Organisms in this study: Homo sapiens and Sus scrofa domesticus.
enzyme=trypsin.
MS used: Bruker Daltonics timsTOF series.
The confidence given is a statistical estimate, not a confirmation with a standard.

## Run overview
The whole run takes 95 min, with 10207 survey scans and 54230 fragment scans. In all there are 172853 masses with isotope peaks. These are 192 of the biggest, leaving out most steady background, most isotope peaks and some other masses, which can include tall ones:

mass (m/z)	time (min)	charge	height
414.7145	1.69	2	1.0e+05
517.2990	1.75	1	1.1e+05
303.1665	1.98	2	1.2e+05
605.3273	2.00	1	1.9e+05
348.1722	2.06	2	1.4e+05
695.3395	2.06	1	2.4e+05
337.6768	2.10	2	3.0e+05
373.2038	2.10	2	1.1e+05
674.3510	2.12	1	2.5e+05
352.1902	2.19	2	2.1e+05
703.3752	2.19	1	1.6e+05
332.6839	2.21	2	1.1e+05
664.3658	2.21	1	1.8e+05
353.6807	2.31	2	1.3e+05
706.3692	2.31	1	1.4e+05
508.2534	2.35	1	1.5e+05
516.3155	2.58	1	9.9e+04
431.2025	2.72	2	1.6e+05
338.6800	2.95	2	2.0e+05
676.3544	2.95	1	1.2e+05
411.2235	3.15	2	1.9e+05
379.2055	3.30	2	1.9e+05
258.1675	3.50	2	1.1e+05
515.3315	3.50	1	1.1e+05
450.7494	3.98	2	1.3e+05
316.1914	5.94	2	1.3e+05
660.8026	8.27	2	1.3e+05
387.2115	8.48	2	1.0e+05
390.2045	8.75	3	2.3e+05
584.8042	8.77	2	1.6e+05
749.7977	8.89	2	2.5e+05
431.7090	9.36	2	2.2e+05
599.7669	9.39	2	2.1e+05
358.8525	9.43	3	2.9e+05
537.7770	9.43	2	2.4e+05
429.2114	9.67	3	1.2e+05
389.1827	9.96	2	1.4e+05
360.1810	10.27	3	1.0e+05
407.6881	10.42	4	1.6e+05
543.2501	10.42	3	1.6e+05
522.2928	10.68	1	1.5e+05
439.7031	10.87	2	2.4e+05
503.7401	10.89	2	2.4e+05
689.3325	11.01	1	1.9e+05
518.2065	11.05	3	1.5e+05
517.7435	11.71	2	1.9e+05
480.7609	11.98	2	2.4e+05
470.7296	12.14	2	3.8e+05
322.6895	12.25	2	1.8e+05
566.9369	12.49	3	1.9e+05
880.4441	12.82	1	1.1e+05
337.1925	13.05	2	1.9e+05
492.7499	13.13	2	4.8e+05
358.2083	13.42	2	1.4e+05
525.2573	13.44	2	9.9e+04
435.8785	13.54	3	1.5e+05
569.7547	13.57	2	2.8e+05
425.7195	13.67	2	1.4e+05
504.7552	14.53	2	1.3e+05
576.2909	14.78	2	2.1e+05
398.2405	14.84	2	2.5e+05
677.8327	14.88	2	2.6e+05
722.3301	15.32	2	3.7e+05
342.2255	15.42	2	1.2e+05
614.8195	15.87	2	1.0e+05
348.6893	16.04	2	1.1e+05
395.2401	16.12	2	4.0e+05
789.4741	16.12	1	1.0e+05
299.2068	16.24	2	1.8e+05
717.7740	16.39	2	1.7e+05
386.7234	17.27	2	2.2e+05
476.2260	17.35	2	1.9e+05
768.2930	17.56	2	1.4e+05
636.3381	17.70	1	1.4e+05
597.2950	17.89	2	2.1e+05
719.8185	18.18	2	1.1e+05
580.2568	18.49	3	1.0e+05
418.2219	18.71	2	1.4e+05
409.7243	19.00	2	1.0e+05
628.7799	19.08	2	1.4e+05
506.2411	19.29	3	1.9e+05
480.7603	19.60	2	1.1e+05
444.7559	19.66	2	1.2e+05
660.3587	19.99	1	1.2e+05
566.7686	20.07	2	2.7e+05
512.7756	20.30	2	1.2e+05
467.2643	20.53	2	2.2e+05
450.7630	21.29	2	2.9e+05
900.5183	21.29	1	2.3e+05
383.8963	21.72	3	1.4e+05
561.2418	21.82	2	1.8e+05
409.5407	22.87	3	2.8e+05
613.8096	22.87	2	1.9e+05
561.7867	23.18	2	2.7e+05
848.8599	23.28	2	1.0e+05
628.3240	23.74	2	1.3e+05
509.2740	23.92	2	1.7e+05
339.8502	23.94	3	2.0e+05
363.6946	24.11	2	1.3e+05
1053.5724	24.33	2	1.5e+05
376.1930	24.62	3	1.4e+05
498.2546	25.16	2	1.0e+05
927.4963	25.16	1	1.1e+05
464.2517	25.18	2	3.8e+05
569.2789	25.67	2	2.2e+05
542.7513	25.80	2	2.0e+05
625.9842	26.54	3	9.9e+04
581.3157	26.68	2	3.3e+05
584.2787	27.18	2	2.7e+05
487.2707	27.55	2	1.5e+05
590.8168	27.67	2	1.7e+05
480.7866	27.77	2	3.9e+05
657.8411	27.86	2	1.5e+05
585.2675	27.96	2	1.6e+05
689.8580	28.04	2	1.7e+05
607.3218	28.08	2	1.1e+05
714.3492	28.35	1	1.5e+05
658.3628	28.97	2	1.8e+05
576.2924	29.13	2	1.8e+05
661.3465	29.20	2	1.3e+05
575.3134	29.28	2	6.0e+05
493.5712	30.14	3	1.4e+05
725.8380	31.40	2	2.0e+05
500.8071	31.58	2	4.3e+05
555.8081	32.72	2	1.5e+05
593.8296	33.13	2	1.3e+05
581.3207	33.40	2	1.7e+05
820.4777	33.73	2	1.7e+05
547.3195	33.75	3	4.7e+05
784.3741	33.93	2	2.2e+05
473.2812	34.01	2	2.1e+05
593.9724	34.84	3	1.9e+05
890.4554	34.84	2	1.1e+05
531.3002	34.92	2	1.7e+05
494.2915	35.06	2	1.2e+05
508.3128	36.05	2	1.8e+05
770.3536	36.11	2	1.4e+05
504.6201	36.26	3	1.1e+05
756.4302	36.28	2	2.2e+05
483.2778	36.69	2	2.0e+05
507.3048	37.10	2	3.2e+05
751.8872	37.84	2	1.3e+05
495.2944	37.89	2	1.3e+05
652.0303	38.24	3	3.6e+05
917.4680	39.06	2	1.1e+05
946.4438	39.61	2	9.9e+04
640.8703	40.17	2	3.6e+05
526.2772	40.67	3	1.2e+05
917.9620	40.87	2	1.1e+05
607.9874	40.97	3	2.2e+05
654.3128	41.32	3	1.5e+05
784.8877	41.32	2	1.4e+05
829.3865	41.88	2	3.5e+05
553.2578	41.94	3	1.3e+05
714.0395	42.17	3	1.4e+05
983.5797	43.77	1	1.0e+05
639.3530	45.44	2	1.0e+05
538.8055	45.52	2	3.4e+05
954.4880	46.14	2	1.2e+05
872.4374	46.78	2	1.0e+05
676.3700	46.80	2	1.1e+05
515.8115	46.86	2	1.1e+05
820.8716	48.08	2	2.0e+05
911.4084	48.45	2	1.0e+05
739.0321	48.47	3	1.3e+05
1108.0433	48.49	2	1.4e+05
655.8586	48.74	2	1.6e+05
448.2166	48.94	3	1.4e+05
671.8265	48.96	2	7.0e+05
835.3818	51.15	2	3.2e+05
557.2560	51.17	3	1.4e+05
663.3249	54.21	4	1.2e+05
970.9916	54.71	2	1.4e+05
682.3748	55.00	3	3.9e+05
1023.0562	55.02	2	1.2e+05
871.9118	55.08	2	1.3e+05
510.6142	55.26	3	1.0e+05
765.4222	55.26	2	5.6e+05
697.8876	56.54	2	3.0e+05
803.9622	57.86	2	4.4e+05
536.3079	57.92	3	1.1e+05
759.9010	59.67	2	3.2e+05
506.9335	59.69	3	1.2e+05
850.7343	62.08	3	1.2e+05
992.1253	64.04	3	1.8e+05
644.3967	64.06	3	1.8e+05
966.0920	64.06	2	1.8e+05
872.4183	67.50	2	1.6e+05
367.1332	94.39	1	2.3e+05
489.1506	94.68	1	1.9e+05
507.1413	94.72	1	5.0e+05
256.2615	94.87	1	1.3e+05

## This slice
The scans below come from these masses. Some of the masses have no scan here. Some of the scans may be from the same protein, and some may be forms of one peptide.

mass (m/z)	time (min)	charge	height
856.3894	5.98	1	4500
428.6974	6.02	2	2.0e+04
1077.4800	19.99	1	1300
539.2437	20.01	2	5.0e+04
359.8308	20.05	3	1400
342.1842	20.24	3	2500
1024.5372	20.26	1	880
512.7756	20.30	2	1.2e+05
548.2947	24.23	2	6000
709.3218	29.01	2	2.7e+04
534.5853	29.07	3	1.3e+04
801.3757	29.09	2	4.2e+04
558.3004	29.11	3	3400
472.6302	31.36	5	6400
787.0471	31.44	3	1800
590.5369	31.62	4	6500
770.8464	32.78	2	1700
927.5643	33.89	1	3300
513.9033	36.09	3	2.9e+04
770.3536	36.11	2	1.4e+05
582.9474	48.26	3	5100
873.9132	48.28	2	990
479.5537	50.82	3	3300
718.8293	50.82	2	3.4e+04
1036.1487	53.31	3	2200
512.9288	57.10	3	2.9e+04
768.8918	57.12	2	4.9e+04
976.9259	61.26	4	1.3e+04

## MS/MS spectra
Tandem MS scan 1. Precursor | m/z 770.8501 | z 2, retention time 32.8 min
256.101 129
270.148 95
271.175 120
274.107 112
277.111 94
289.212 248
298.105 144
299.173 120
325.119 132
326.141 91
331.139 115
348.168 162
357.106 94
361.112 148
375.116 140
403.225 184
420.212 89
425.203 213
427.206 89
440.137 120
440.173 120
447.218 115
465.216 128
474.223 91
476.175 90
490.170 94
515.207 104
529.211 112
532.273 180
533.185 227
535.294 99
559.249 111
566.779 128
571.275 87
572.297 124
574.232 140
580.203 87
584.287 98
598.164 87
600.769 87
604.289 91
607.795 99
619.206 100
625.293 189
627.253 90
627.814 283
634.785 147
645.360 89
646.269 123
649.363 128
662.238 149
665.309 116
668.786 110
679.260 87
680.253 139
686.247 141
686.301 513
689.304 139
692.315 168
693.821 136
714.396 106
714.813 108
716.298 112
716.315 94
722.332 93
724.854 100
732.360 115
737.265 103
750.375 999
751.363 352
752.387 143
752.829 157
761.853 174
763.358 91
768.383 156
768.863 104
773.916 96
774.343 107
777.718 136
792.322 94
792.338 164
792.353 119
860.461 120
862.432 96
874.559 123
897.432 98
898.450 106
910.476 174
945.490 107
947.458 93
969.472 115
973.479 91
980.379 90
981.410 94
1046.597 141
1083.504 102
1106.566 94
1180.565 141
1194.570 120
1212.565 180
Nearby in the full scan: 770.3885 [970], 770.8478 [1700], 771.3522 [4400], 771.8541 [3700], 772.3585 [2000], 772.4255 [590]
Top hit: GTDSGDFDTLEN(+0.98)LR (moderate)
Protein: Mucin-5AC (MUC5AC, P98088), if the peptide is right
Peak annotations: {"y2-NH3": 271.175, "b3": 274.107, "y3": 403.225, "y4": 532.273, "b6": 533.185, "y11-H2O++": 625.293, "y5": 645.360, "b7-H2O": 662.238, "b7": 680.253, "y10": 1180.565}

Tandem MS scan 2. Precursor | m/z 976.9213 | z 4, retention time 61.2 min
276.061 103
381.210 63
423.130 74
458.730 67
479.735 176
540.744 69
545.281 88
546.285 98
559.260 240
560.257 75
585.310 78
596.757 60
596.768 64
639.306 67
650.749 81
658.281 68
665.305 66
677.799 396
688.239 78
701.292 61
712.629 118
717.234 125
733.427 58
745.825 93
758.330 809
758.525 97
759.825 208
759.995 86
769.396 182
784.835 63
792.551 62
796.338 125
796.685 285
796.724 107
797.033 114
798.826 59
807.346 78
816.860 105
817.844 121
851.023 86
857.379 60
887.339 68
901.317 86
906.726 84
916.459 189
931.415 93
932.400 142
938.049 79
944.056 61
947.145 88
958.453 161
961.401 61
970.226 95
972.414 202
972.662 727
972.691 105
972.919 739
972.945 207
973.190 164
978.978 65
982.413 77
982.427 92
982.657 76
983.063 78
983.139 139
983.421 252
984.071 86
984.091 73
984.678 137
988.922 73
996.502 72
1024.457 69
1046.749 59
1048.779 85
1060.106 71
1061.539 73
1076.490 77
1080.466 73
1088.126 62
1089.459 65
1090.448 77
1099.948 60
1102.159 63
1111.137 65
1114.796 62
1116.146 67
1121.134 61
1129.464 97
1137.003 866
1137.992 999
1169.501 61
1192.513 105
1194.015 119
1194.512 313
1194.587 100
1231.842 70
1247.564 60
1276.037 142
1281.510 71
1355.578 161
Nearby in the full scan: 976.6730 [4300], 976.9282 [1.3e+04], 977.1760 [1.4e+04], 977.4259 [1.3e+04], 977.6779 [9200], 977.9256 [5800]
Top hit: TPSIC(+57.02)PLFC(+57.02)DYYN(+0.98)PEGQC(+57.02)EWHYQPC(+57.02)GVPC(+57.02)LR (low); TPSIC(+57.02)PLFC(+57.02)DYYNPEGQC(+57.02)EWHYQPC(+57.02)GVPC(+57.02)LR isolated at M+1 (very low)
Protein: Mucin-5AC (MUC5AC, P98088)
Peak annotations (first sequence): {"b4-H2O": 381.210, "y8++": 479.735, "y4": 545.281, "b5": 559.260, "y18+++": 758.330, "b7": 769.396, "int. PLFC(+57.02)DY": 796.338, "y19+++": 796.685, "y20+++": 851.023, "b8": 916.459, "y14++": 931.415, "y8": 958.453, "prec-H2O++++": 972.414, "prec-NH3++++": 972.662, "prec-NH3++++ M+1": 972.919, "b9": 1076.490, "y26+++": 1116.146, "y18++": 1137.003, "y19++": 1194.512, "y20++": 1276.037}

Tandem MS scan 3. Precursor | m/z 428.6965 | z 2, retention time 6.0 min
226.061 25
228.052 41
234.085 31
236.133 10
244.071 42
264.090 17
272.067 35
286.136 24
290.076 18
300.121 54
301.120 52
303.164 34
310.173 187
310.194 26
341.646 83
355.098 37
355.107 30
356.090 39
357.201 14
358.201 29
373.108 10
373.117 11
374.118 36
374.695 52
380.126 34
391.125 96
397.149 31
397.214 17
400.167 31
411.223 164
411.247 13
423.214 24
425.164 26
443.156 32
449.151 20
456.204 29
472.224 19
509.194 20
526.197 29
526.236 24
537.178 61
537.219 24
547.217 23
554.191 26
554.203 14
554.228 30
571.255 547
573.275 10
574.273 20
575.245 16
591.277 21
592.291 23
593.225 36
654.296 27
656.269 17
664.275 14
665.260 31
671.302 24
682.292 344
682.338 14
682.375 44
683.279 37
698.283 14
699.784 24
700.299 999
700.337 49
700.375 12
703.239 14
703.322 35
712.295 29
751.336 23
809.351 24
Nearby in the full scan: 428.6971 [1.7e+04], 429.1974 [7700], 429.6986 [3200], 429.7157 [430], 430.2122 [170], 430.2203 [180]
Top hit: GVEC(+57.02)TYK (very high)
Protein: Mucin-5AC (MUC5AC, P98088)
Peak annotations: {"b3": 286.136, "y2": 310.173, "y5-H2O++": 341.646, "int. EC(+57.02)T-H2O": 373.117, "int. EC(+57.02)T": 391.125, "y3": 411.223, "b5": 547.217, "int. EC(+57.02)TY": 554.191, "y4-NH3": 554.228, "y4": 571.255, "y5-H2O": 682.292, "y5-NH3": 683.279, "y5": 700.299}

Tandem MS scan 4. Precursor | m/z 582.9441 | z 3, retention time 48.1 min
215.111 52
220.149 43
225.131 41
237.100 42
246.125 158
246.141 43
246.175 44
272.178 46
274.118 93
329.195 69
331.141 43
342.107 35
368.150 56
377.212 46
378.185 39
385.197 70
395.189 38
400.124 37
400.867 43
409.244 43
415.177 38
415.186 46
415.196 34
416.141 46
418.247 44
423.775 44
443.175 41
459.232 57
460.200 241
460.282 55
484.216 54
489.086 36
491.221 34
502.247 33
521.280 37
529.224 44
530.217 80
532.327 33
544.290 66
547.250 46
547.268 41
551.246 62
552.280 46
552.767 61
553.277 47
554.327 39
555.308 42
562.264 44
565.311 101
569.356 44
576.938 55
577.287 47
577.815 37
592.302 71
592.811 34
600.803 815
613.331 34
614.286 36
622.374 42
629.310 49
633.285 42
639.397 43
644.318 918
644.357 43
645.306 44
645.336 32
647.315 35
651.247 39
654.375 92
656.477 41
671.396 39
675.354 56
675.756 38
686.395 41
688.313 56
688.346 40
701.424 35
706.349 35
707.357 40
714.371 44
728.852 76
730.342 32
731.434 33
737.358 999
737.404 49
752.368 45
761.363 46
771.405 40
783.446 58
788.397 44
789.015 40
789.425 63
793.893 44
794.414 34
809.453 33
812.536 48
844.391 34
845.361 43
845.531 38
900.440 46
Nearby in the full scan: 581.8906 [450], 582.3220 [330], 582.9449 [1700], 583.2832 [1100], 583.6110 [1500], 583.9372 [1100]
Top hit: C(+57.02)LWSPWMDVSRPGR (very high)
Protein: Mucin-5AC (MUC5AC, P98088)
Peak annotations: {"y2-NH3": 215.111, "a2": 246.125, "b2": 274.118, "y3": 329.195, "y7-NH3++": 385.197, "y8++": 459.232, "b3": 460.200, "b4-H2O": 529.224, "y9++": 552.280, "y5-NH3": 555.308, "prec-H2O+++": 576.938, "y10++": 600.803, "y11++": 644.318, "y6-NH3": 654.375, "y6": 671.396, "y12-NH3++": 728.852, "y12++": 737.358, "y13++": 793.893, "y8-NH3": 900.440}

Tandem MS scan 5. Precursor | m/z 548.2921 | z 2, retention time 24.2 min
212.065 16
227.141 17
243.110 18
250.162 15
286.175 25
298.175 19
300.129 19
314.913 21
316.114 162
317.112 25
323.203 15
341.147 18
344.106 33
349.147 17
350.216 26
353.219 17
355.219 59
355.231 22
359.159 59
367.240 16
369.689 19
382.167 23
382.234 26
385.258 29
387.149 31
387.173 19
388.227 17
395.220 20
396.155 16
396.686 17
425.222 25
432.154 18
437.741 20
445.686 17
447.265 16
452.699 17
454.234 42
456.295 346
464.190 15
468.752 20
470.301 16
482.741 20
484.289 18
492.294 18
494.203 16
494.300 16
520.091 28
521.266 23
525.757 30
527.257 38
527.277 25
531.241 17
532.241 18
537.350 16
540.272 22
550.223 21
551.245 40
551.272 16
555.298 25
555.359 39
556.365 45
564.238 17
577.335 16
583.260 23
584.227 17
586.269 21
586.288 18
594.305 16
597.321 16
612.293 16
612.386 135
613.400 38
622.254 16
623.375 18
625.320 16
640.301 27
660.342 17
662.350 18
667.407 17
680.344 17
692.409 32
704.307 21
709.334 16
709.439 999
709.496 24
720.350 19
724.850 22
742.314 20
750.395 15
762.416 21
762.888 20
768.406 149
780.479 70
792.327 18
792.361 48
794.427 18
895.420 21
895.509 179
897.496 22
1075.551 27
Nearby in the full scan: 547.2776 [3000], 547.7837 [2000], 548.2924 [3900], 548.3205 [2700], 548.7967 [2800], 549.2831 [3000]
Top hit: AEDAPGVPLRA (very high)
Protein: Mucin-5AC (MUC5AC, P98088)
Peak annotations: {"b3": 316.114, "int. DAPG": 341.147, "y7++": 355.219, "a4": 359.159, "y8-NH3++": 382.234, "b4": 387.149, "y4": 456.295, "y5": 555.359, "y6": 612.386, "b7": 640.301, "y7-NH3": 692.409, "y7": 709.439, "y8": 780.479, "y9": 895.509}

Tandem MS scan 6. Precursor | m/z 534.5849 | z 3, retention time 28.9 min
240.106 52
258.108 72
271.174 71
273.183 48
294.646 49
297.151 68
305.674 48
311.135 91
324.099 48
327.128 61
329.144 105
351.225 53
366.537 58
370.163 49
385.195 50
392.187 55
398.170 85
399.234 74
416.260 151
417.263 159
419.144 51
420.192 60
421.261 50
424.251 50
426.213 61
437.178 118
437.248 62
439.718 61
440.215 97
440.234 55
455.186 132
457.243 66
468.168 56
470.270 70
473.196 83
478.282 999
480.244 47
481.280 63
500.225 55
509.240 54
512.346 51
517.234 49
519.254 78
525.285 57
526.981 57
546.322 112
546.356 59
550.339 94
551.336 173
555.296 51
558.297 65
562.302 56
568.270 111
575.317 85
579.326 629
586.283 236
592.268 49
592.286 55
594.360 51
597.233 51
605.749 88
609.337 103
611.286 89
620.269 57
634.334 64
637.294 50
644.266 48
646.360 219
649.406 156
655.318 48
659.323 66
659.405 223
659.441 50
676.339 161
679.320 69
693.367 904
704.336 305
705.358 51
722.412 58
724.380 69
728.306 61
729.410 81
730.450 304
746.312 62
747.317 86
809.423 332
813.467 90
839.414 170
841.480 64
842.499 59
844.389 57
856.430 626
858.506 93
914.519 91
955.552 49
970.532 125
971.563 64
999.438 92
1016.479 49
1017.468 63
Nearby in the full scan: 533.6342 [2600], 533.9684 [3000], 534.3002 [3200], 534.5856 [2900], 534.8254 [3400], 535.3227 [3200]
Top hit: EQASGLC(+57.02)YNYQIR (very high)
Protein: Mucin-5AC (MUC5AC, P98088)
Peak annotations: {"b2": 258.108, "y2-NH3": 271.174, "b3-H2O": 311.135, "b3": 329.144, "b4-H2O": 398.170, "y3-NH3": 399.234, "y3": 416.260, "b5-H2O": 455.186, "b5": 473.196, "y7-NH3++": 500.225, "int. NYQI": 519.254, "y4-NH3": 562.302, "b6-H2O": 568.270, "y4": 579.326, "b6": 586.283, "y10++": 637.294, "y5-NH3": 676.339, "y5": 693.367, "b7-H2O": 728.306, "b7": 746.312, "y6": 856.430, "y7-NH3": 999.438}

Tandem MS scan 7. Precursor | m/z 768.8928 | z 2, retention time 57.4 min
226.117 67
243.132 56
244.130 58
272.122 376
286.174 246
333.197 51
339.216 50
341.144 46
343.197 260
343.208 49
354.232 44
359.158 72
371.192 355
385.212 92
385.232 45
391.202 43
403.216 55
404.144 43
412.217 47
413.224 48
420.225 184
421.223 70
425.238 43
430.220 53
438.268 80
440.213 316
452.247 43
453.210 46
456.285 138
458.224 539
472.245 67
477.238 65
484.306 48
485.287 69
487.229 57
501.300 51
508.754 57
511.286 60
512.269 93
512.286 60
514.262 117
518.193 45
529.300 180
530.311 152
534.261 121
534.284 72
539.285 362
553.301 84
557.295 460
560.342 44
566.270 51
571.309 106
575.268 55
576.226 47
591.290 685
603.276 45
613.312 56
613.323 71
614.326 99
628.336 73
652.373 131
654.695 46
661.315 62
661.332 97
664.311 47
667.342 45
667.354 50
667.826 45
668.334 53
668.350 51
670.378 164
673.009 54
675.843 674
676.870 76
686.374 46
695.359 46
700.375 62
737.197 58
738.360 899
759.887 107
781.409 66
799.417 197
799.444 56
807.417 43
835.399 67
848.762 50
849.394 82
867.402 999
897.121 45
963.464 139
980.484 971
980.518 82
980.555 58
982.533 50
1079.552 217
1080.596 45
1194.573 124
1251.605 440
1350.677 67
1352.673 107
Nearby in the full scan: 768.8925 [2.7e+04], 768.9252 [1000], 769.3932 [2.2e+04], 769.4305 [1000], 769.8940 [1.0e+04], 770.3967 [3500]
Top hit: SVVGDVLEFGNSWK (very high)
Protein: Mucin-5AC (MUC5AC, P98088)
Peak annotations: {"int. LE": 243.132, "b3": 286.174, "y2": 333.197, "b4": 343.197, "int. VVGD": 371.192, "int. GDVL": 385.212, "y3": 420.225, "b5-H2O": 440.213, "b5": 458.224, "a6": 529.300, "y4": 534.261, "b6-H2O": 539.285, "b6": 557.295, "y5": 591.290, "b7-H2O": 652.373, "b7": 670.378, "y12++": 675.843, "y6": 738.360, "prec-H2O++": 759.887, "b8-H2O": 781.409, "b8": 799.417, "y7-H2O": 849.394, "y7": 867.402, "y8-NH3": 963.464, "y8": 980.484, "y9": 1079.552, "y10": 1194.573, "y11": 1251.605, "y12": 1350.677}

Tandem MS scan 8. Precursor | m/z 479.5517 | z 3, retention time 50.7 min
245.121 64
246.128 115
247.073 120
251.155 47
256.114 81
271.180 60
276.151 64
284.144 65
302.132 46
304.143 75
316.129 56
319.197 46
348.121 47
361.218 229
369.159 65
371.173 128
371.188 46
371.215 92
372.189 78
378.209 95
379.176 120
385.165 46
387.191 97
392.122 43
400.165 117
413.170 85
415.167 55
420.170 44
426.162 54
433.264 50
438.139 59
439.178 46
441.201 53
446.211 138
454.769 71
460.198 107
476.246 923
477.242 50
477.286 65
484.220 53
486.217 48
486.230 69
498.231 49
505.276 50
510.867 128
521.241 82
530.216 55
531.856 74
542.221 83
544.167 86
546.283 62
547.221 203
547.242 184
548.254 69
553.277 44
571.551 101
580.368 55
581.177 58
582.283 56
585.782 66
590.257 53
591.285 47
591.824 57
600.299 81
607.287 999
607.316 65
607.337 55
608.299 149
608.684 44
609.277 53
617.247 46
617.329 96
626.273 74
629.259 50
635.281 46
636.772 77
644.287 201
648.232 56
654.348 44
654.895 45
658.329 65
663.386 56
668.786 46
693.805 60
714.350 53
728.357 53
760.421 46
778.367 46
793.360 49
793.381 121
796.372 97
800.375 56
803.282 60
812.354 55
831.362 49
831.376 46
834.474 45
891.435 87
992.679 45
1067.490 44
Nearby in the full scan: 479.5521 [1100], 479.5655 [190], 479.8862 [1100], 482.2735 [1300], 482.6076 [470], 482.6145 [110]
Relative to scan 4, this peptide measures about 310.18 Da lighter. Shared peaks include scan 4's b3. Shifted by that mass, divided by the ion's charge: that scan's y6 to 361.218 (y3 here), y8++ to 304.143 (y5++ here).
Top hit: C(+57.02)LWSPWMDVSR (very high)
Protein: Mucin-5AC (MUC5AC, P98088)
Peak annotations: {"y2-NH3": 245.121, "a2": 246.128, "b2-H2O": 256.114, "int. DVS": 302.132, "y5++": 304.143, "y3": 361.218, "int. WSP": 371.173, "b3": 460.198, "y4": 476.246, "b4": 547.242, "y5-NH3": 590.257, "y5": 607.287, "b5-H2O": 626.273, "b5": 644.287, "y6": 793.360, "b6-H2O": 812.354}

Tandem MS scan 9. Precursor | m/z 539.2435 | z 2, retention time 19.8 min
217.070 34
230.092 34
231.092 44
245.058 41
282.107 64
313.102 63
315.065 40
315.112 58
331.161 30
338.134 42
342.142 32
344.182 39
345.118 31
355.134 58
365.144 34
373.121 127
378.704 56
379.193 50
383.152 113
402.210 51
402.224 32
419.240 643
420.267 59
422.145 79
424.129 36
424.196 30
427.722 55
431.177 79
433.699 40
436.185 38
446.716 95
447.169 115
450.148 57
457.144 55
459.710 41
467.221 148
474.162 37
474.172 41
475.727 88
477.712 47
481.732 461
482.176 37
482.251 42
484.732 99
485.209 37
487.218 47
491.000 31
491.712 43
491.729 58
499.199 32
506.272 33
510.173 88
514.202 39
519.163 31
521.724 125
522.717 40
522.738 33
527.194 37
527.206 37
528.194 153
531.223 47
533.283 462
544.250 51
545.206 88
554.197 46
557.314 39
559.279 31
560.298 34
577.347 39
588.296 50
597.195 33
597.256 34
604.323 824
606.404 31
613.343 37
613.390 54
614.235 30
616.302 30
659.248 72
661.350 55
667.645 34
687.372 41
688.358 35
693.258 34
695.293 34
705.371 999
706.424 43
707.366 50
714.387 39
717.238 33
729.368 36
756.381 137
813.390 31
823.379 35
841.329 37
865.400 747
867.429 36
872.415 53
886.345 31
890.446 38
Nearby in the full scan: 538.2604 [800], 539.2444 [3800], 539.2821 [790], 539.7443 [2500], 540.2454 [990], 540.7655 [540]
Top hit: DPC(+57.02)TANPFR (very high)
Protein: Mucin-5AC (MUC5AC, P98088) (or a close relative)
Peak annotations: {"y6-H2O++": 344.182, "a3": 345.118, "b3": 373.121, "y3-NH3": 402.210, "y3": 419.240, "y7-H2O++": 424.196, "int. C(+57.02)TAN": 447.169, "b4": 474.162, "y8++": 481.732, "b5-H2O": 527.194, "y4": 533.283, "b5": 545.206, "y5": 604.323, "b6": 659.248, "y6": 705.371, "y7": 865.400, "b8-NH3": 886.345}

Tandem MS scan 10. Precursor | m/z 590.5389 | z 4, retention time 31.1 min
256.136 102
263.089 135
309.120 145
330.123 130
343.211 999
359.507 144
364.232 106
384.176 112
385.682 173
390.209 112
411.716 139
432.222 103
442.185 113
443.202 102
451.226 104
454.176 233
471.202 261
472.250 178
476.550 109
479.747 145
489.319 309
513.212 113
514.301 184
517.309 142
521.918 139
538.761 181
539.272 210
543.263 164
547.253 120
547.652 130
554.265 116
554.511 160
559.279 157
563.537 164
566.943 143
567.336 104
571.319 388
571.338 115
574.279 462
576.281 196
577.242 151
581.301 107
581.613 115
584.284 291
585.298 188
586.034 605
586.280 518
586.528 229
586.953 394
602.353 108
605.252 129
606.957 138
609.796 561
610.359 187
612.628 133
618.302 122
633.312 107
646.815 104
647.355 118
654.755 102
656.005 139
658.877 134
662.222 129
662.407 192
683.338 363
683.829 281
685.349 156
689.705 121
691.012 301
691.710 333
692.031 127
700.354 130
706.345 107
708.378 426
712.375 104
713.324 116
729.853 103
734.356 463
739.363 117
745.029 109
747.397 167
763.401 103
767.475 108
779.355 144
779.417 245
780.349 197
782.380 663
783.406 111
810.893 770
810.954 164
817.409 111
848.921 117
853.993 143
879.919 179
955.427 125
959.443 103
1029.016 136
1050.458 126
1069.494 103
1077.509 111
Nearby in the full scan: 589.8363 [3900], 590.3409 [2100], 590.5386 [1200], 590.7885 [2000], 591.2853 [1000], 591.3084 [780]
Top hit: QC(+57.02)SILHGPTFAAC(+57.02)HAHVEPAR (very high)
Protein: Mucin-5AC (MUC5AC, P98088)
Peak annotations: {"y3": 343.211, "y9+++": 359.507, "int. ILH": 364.232, "y7++": 390.209, "b4-H2O": 471.202, "y4": 472.250, "y14+++": 521.918, "y9++": 538.761, "y5": 571.319, "y10++": 574.279, "b5-H2O": 584.284, "prec-H2O++++": 586.034, "prec-NH3++++": 586.280, "prec-NH3++++ M+1": 586.528, "y11++": 609.796, "b12-H2O++": 633.312, "y12++": 683.338, "y19+++": 691.012, "y6": 708.378, "b13-H2O++": 713.324, "b6": 739.363, "b7-NH3": 779.355, "y7": 779.417, "y14++": 782.380, "y15++": 810.893}

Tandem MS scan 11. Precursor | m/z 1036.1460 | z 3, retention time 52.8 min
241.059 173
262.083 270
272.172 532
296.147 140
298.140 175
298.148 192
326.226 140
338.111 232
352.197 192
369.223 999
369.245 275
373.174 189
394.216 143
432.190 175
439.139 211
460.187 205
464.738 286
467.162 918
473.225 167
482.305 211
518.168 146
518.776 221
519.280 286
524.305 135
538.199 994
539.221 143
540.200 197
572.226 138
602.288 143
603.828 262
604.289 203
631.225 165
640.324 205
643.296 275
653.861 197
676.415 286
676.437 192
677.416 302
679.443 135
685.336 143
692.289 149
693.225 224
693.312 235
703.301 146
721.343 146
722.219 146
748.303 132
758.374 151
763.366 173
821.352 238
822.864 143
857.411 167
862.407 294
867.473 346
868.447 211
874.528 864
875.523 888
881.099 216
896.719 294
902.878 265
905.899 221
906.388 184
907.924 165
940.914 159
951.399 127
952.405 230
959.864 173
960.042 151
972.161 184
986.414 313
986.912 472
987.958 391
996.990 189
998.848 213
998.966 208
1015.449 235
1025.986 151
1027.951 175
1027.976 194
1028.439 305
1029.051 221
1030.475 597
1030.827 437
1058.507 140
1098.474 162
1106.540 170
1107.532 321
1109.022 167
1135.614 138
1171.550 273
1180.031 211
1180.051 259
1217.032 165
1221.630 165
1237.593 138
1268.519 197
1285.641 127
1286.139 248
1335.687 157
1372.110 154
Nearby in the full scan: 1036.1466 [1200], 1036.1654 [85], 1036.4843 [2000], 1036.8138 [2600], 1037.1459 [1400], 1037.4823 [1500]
Top hit: C(+39.99)PPEAPIFDEDKMQC(+57.02)VATC(+57.02)PTPPLPPR (low)
Protein: Mucin-5AC (MUC5AC, P98088), if the peptide is right
Peak annotations: {"y2": 272.172, "int. PEA": 298.140, "b3": 338.111, "y3-NH3": 352.197, "y3": 369.223, "int. EDK": 373.174, "int. C(+57.02)VAT": 432.190, "int. TC(+57.02)PT": 460.187, "b4": 467.162, "y4": 482.305, "b5": 538.199, "int. PIFDE": 602.288, "y11++": 603.828, "y6": 676.415, "b13-H2O++": 748.303, "b14++": 821.352, "y8": 874.528, "b17++": 986.414, "b17++ M+1": 986.912, "b18-H2O++": 1027.951, "b18-NH3++": 1028.439, "prec-NH3+++": 1030.475, "y10": 1135.614, "y20-NH3++": 1171.550, "y20++": 1180.051}

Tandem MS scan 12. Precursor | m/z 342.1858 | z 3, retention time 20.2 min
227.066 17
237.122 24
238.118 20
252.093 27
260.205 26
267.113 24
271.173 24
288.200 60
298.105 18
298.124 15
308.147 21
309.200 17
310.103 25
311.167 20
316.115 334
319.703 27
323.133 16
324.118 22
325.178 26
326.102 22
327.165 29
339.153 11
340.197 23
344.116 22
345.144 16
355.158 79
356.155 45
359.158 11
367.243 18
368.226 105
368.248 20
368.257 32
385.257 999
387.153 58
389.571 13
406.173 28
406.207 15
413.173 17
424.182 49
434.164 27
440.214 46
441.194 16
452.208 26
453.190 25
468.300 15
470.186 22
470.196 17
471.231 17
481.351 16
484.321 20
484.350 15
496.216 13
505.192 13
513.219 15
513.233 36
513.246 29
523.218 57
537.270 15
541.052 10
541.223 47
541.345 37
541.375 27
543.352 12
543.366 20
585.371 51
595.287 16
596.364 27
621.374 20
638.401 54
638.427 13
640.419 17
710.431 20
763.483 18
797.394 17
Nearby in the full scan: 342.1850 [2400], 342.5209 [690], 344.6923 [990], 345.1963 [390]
Against scan 5, this peptide measures about 71.03 Da lighter. Shared peaks include scan 5's b3 and b4. Moved by the same mass, divided by the ion's charge: scan 5's y4 to 385.257 (y3 here), y5 to 484.321 (y4 here), y6 to 541.345 (y5 here), y7 to 638.401 (y6 here), y7++ to 319.703 (y6++ here).
Top hit: AEDAPGVPLR (very high)
Protein: Mucin-5AC (MUC5AC, P98088)
Peak annotations: {"y5++": 271.173, "y2": 288.200, "b3-H2O": 298.105, "b3": 316.115, "y6++": 319.703, "a4": 359.158, "y3-H2O": 367.243, "y3-NH3": 368.226, "y3": 385.257, "b4": 387.153, "y4": 484.321, "a6": 513.233, "b6-H2O": 523.218, "b6": 541.223, "y5": 541.345, "y6-NH3": 621.374, "y6": 638.401}

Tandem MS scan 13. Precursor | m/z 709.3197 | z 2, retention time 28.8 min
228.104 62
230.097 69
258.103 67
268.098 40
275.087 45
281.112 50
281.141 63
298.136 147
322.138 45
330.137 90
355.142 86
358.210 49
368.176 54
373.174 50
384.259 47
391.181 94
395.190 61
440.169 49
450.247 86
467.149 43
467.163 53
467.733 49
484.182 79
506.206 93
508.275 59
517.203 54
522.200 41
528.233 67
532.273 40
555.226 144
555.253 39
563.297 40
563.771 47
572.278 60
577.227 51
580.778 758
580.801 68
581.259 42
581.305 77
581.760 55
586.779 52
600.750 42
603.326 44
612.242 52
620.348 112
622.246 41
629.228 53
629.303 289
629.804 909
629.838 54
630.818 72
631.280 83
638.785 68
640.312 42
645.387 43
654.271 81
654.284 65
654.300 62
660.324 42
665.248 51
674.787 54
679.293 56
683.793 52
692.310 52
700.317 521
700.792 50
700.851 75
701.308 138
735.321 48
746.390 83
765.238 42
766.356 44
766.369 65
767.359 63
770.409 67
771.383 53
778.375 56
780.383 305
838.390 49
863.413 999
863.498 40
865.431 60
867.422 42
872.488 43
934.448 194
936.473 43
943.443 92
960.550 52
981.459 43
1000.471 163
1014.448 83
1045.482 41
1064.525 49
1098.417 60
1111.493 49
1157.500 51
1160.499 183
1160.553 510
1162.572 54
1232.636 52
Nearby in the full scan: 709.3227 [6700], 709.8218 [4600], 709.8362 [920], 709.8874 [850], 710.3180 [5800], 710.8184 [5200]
Top hit: C(+57.02)PPEAPIFDEDK (very high)
Protein: Mucin-5AC (MUC5AC, P98088)
Peak annotations: {"a2": 230.097, "b3": 355.142, "int. PIF": 358.210, "y3-H2O": 373.174, "y3": 391.181, "int. PPEA": 395.190, "y8++": 467.733, "b4": 484.182, "y4": 506.206, "int. PEAPI": 508.275, "b5": 555.226, "y10++": 580.778, "y11++": 629.303, "prec-H2O++": 700.317, "prec-NH3++": 700.792, "y6": 766.356, "y7": 863.413, "y8": 934.448, "y9-H2O": 1045.482, "y10": 1160.553}
Further peaks fit a co-eluting peptide: TGTC(+57.02)GYC(+57.02)GLQFR/2 at m/z 710.32, with y3 450.247, y5 620.348, y6 780.383, y7 943.443, y8 1000.471, y9 1160.499

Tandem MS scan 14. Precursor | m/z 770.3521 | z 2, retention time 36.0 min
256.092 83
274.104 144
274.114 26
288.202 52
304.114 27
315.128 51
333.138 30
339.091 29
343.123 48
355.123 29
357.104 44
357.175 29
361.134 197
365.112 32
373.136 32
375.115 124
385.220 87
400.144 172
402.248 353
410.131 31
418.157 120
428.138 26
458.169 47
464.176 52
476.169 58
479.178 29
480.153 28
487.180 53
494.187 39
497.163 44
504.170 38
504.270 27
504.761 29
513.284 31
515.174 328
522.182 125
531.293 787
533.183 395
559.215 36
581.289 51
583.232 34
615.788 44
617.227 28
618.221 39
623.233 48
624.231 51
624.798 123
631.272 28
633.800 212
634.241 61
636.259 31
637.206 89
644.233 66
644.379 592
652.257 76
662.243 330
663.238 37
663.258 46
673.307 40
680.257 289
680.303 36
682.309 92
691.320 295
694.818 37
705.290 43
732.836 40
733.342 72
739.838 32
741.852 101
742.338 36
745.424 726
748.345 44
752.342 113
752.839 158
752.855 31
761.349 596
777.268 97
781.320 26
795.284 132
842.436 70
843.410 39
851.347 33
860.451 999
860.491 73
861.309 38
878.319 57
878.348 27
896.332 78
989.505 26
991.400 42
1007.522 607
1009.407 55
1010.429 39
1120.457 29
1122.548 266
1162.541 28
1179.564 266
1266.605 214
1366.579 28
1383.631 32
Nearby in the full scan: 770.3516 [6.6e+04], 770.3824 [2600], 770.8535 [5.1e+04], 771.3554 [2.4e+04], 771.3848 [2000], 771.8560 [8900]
Top hit: GTDSGDFDTLENLR (very high)
Protein: Mucin-5AC (MUC5AC, P98088)
Peak annotations: {"b3-H2O": 256.092, "b3": 274.104, "y2": 288.202, "int. TDS": 304.114, "b4-H2O": 343.123, "b4": 361.134, "int. DSGD": 375.115, "y3-NH3": 385.220, "b5-H2O": 400.144, "y3": 402.248, "b5": 418.157, "int. DFDT": 479.178, "y8++": 504.270, "y4-H2O": 513.284, "b6-H2O": 515.174, "y4": 531.293, "b6": 533.183, "y10-H2O++": 581.289, "y11-H2O++": 624.798, "y11++": 633.800, "y5": 644.379, "a7": 652.257, "b7-H2O": 662.243, "b7": 680.257, "y12-H2O++": 682.309, "y12++": 691.320, "y13-H2O++": 732.836, "y13++": 741.852, "y6": 745.424, "prec-H2O++": 761.349, "b8-H2O": 777.268, "b8": 795.284, "y7-H2O": 842.436, "y7-NH3": 843.410, "y7": 860.451, "b9-H2O": 878.319, "b9": 896.332, "y8-H2O": 989.505, "b10-H2O": 991.400, "y8": 1007.522, "b10": 1009.407, "b11-H2O": 1120.457, "y9": 1122.548, "y10-NH3": 1162.541, "y10": 1179.564, "y11": 1266.605}

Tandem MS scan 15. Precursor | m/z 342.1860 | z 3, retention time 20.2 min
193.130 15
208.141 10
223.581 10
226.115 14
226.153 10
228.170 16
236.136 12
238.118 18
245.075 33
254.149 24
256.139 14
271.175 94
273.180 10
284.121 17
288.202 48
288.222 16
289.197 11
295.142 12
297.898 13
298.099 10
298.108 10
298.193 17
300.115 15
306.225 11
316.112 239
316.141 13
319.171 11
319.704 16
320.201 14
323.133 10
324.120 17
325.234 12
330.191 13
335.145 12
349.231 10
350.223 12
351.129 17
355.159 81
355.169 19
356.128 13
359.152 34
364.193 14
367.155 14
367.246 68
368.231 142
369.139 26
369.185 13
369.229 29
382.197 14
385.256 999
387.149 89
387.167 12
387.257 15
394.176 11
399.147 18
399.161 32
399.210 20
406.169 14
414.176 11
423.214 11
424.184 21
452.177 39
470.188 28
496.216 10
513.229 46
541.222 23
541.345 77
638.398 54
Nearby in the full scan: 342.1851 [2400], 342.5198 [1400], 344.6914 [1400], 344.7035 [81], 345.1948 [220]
The same precursor as scan 12 and at about the same time. Recurring here: scan 12's b4, b6, y2, y3, y5, y5++, y6 and y6++.
Top hit: AEDAPGVPLR (very high)
Protein: Mucin-5AC (MUC5AC, P98088)
Peak annotations: {"y3++": 193.130, "int. ED": 245.075, "int. PGV": 254.149, "y5++": 271.175, "int. DAP": 284.121, "y2": 288.202, "b3-H2O": 298.099, "b3": 316.112, "y6++": 319.704, "a4": 359.152, "y3-H2O": 367.246, "y3-NH3": 368.231, "b4-H2O": 369.139, "y3": 385.256, "b4": 387.149, "a6": 513.229, "b6": 541.222, "y5": 541.345, "y6": 638.398}

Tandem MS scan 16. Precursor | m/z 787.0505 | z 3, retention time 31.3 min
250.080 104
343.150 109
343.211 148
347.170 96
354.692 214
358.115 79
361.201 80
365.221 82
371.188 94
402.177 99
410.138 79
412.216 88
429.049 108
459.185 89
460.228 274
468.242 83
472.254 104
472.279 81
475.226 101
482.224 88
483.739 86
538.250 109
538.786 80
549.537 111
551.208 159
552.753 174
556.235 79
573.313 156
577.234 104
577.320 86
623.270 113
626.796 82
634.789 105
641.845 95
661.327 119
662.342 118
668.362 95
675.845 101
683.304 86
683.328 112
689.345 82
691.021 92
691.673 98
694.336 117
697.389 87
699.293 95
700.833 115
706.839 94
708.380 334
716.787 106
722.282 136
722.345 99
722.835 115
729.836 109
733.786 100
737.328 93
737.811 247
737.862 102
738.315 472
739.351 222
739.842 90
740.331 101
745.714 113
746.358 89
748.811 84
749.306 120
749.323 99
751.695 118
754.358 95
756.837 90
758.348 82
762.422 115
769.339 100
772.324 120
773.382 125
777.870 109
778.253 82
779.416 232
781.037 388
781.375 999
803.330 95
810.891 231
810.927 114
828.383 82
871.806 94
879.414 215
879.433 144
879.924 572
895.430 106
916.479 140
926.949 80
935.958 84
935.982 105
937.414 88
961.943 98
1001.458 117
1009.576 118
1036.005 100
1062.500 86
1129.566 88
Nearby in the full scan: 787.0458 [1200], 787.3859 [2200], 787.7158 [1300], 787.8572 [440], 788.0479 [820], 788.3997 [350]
Same neutral mass as scan 10, at another charge and at about the same time. Recurring here: that scan's b6, y3, y4, y6, y7, y12++ and y15++.
Top hit: QC(+57.02)SILHGPTFAAC(+57.02)HAHVEPAR (very high)
Protein: Mucin-5AC (MUC5AC, P98088)
Peak annotations: {"y3": 343.211, "y6++": 354.692, "b3-H2O": 358.115, "y4": 472.254, "y12++": 683.328, "y6": 708.380, "b6": 739.351, "y14-H2O++": 773.382, "y7": 779.416, "prec-H2O+++": 781.037, "prec-NH3+++": 781.375, "y15++": 810.891, "y16++": 879.414, "y8": 916.479, "y17-H2O++": 926.949, "y17++": 935.958, "y19++": 1036.005}

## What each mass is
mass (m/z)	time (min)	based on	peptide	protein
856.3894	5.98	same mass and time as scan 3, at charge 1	GVEC(+57.02)TYK	MUC5AC
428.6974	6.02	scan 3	GVEC(+57.02)TYK	MUC5AC
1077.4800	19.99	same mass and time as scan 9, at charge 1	DPC(+57.02)TANPFR	MUC5AC (or a close relative)
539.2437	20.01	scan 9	DPC(+57.02)TANPFR	MUC5AC (or a close relative)
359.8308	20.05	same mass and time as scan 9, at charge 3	DPC(+57.02)TANPFR	MUC5AC (or a close relative)
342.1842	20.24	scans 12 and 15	AEDAPGVPLR	MUC5AC
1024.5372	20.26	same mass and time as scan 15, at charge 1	AEDAPGVPLR	MUC5AC
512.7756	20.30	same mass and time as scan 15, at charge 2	AEDAPGVPLR	MUC5AC
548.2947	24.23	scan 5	AEDAPGVPLRA	MUC5AC
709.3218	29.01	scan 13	C(+57.02)PPEAPIFDEDK	MUC5AC
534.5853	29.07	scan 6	EQASGLC(+57.02)YNYQIR	MUC5AC
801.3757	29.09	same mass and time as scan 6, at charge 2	EQASGLC(+57.02)YNYQIR	MUC5AC
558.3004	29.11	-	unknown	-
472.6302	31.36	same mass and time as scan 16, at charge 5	QC(+57.02)SILHGPTFAAC(+57.02)HAHVEPAR	MUC5AC
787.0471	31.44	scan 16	QC(+57.02)SILHGPTFAAC(+57.02)HAHVEPAR	MUC5AC
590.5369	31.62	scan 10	QC(+57.02)SILHGPTFAAC(+57.02)HAHVEPAR	MUC5AC
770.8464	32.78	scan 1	GTDSGDFDTLEN(+0.98)LR (uncertain)	MUC5AC, if the peptide is right
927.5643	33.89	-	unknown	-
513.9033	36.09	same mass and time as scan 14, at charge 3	GTDSGDFDTLENLR	MUC5AC
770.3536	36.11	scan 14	GTDSGDFDTLENLR	MUC5AC
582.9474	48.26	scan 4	C(+57.02)LWSPWMDVSRPGR	MUC5AC
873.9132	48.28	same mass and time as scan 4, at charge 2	C(+57.02)LWSPWMDVSRPGR	MUC5AC
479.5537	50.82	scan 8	C(+57.02)LWSPWMDVSR	MUC5AC
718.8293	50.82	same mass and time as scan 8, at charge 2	C(+57.02)LWSPWMDVSR	MUC5AC
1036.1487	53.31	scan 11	C(+39.99)PPEAPIFDEDKMQC(+57.02)VATC(+57.02)PTPPLPPR (only a guess)	MUC5AC, if the peptide is right
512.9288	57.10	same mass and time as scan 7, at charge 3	SVVGDVLEFGNSWK	MUC5AC
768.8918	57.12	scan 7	SVVGDVLEFGNSWK	MUC5AC
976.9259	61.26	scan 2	TPSIC(+57.02)PLFC(+57.02)DYYN(+0.98)PEGQC(+57.02)EWHYQPC(+57.02)GVPC(+57.02)LR (uncertain)	MUC5AC

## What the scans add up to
- Scans 2, 3, 4, 5, 6, 7, 8, 9, 10, 12, 13, 14, 15 and 16: 12 peptides of Mucin-5AC (MUC5AC, P98088). These scans cover residues 1053-1066, 1079-1087, 1094-1114, 1157-1187, 1210-1221, 1265-1271, 1387-1414, 1431-1441 and 1460-1472 of its 5654 residues. 1 of the peptides could also come from a close relative. Scans 1 and 11 may belong here too.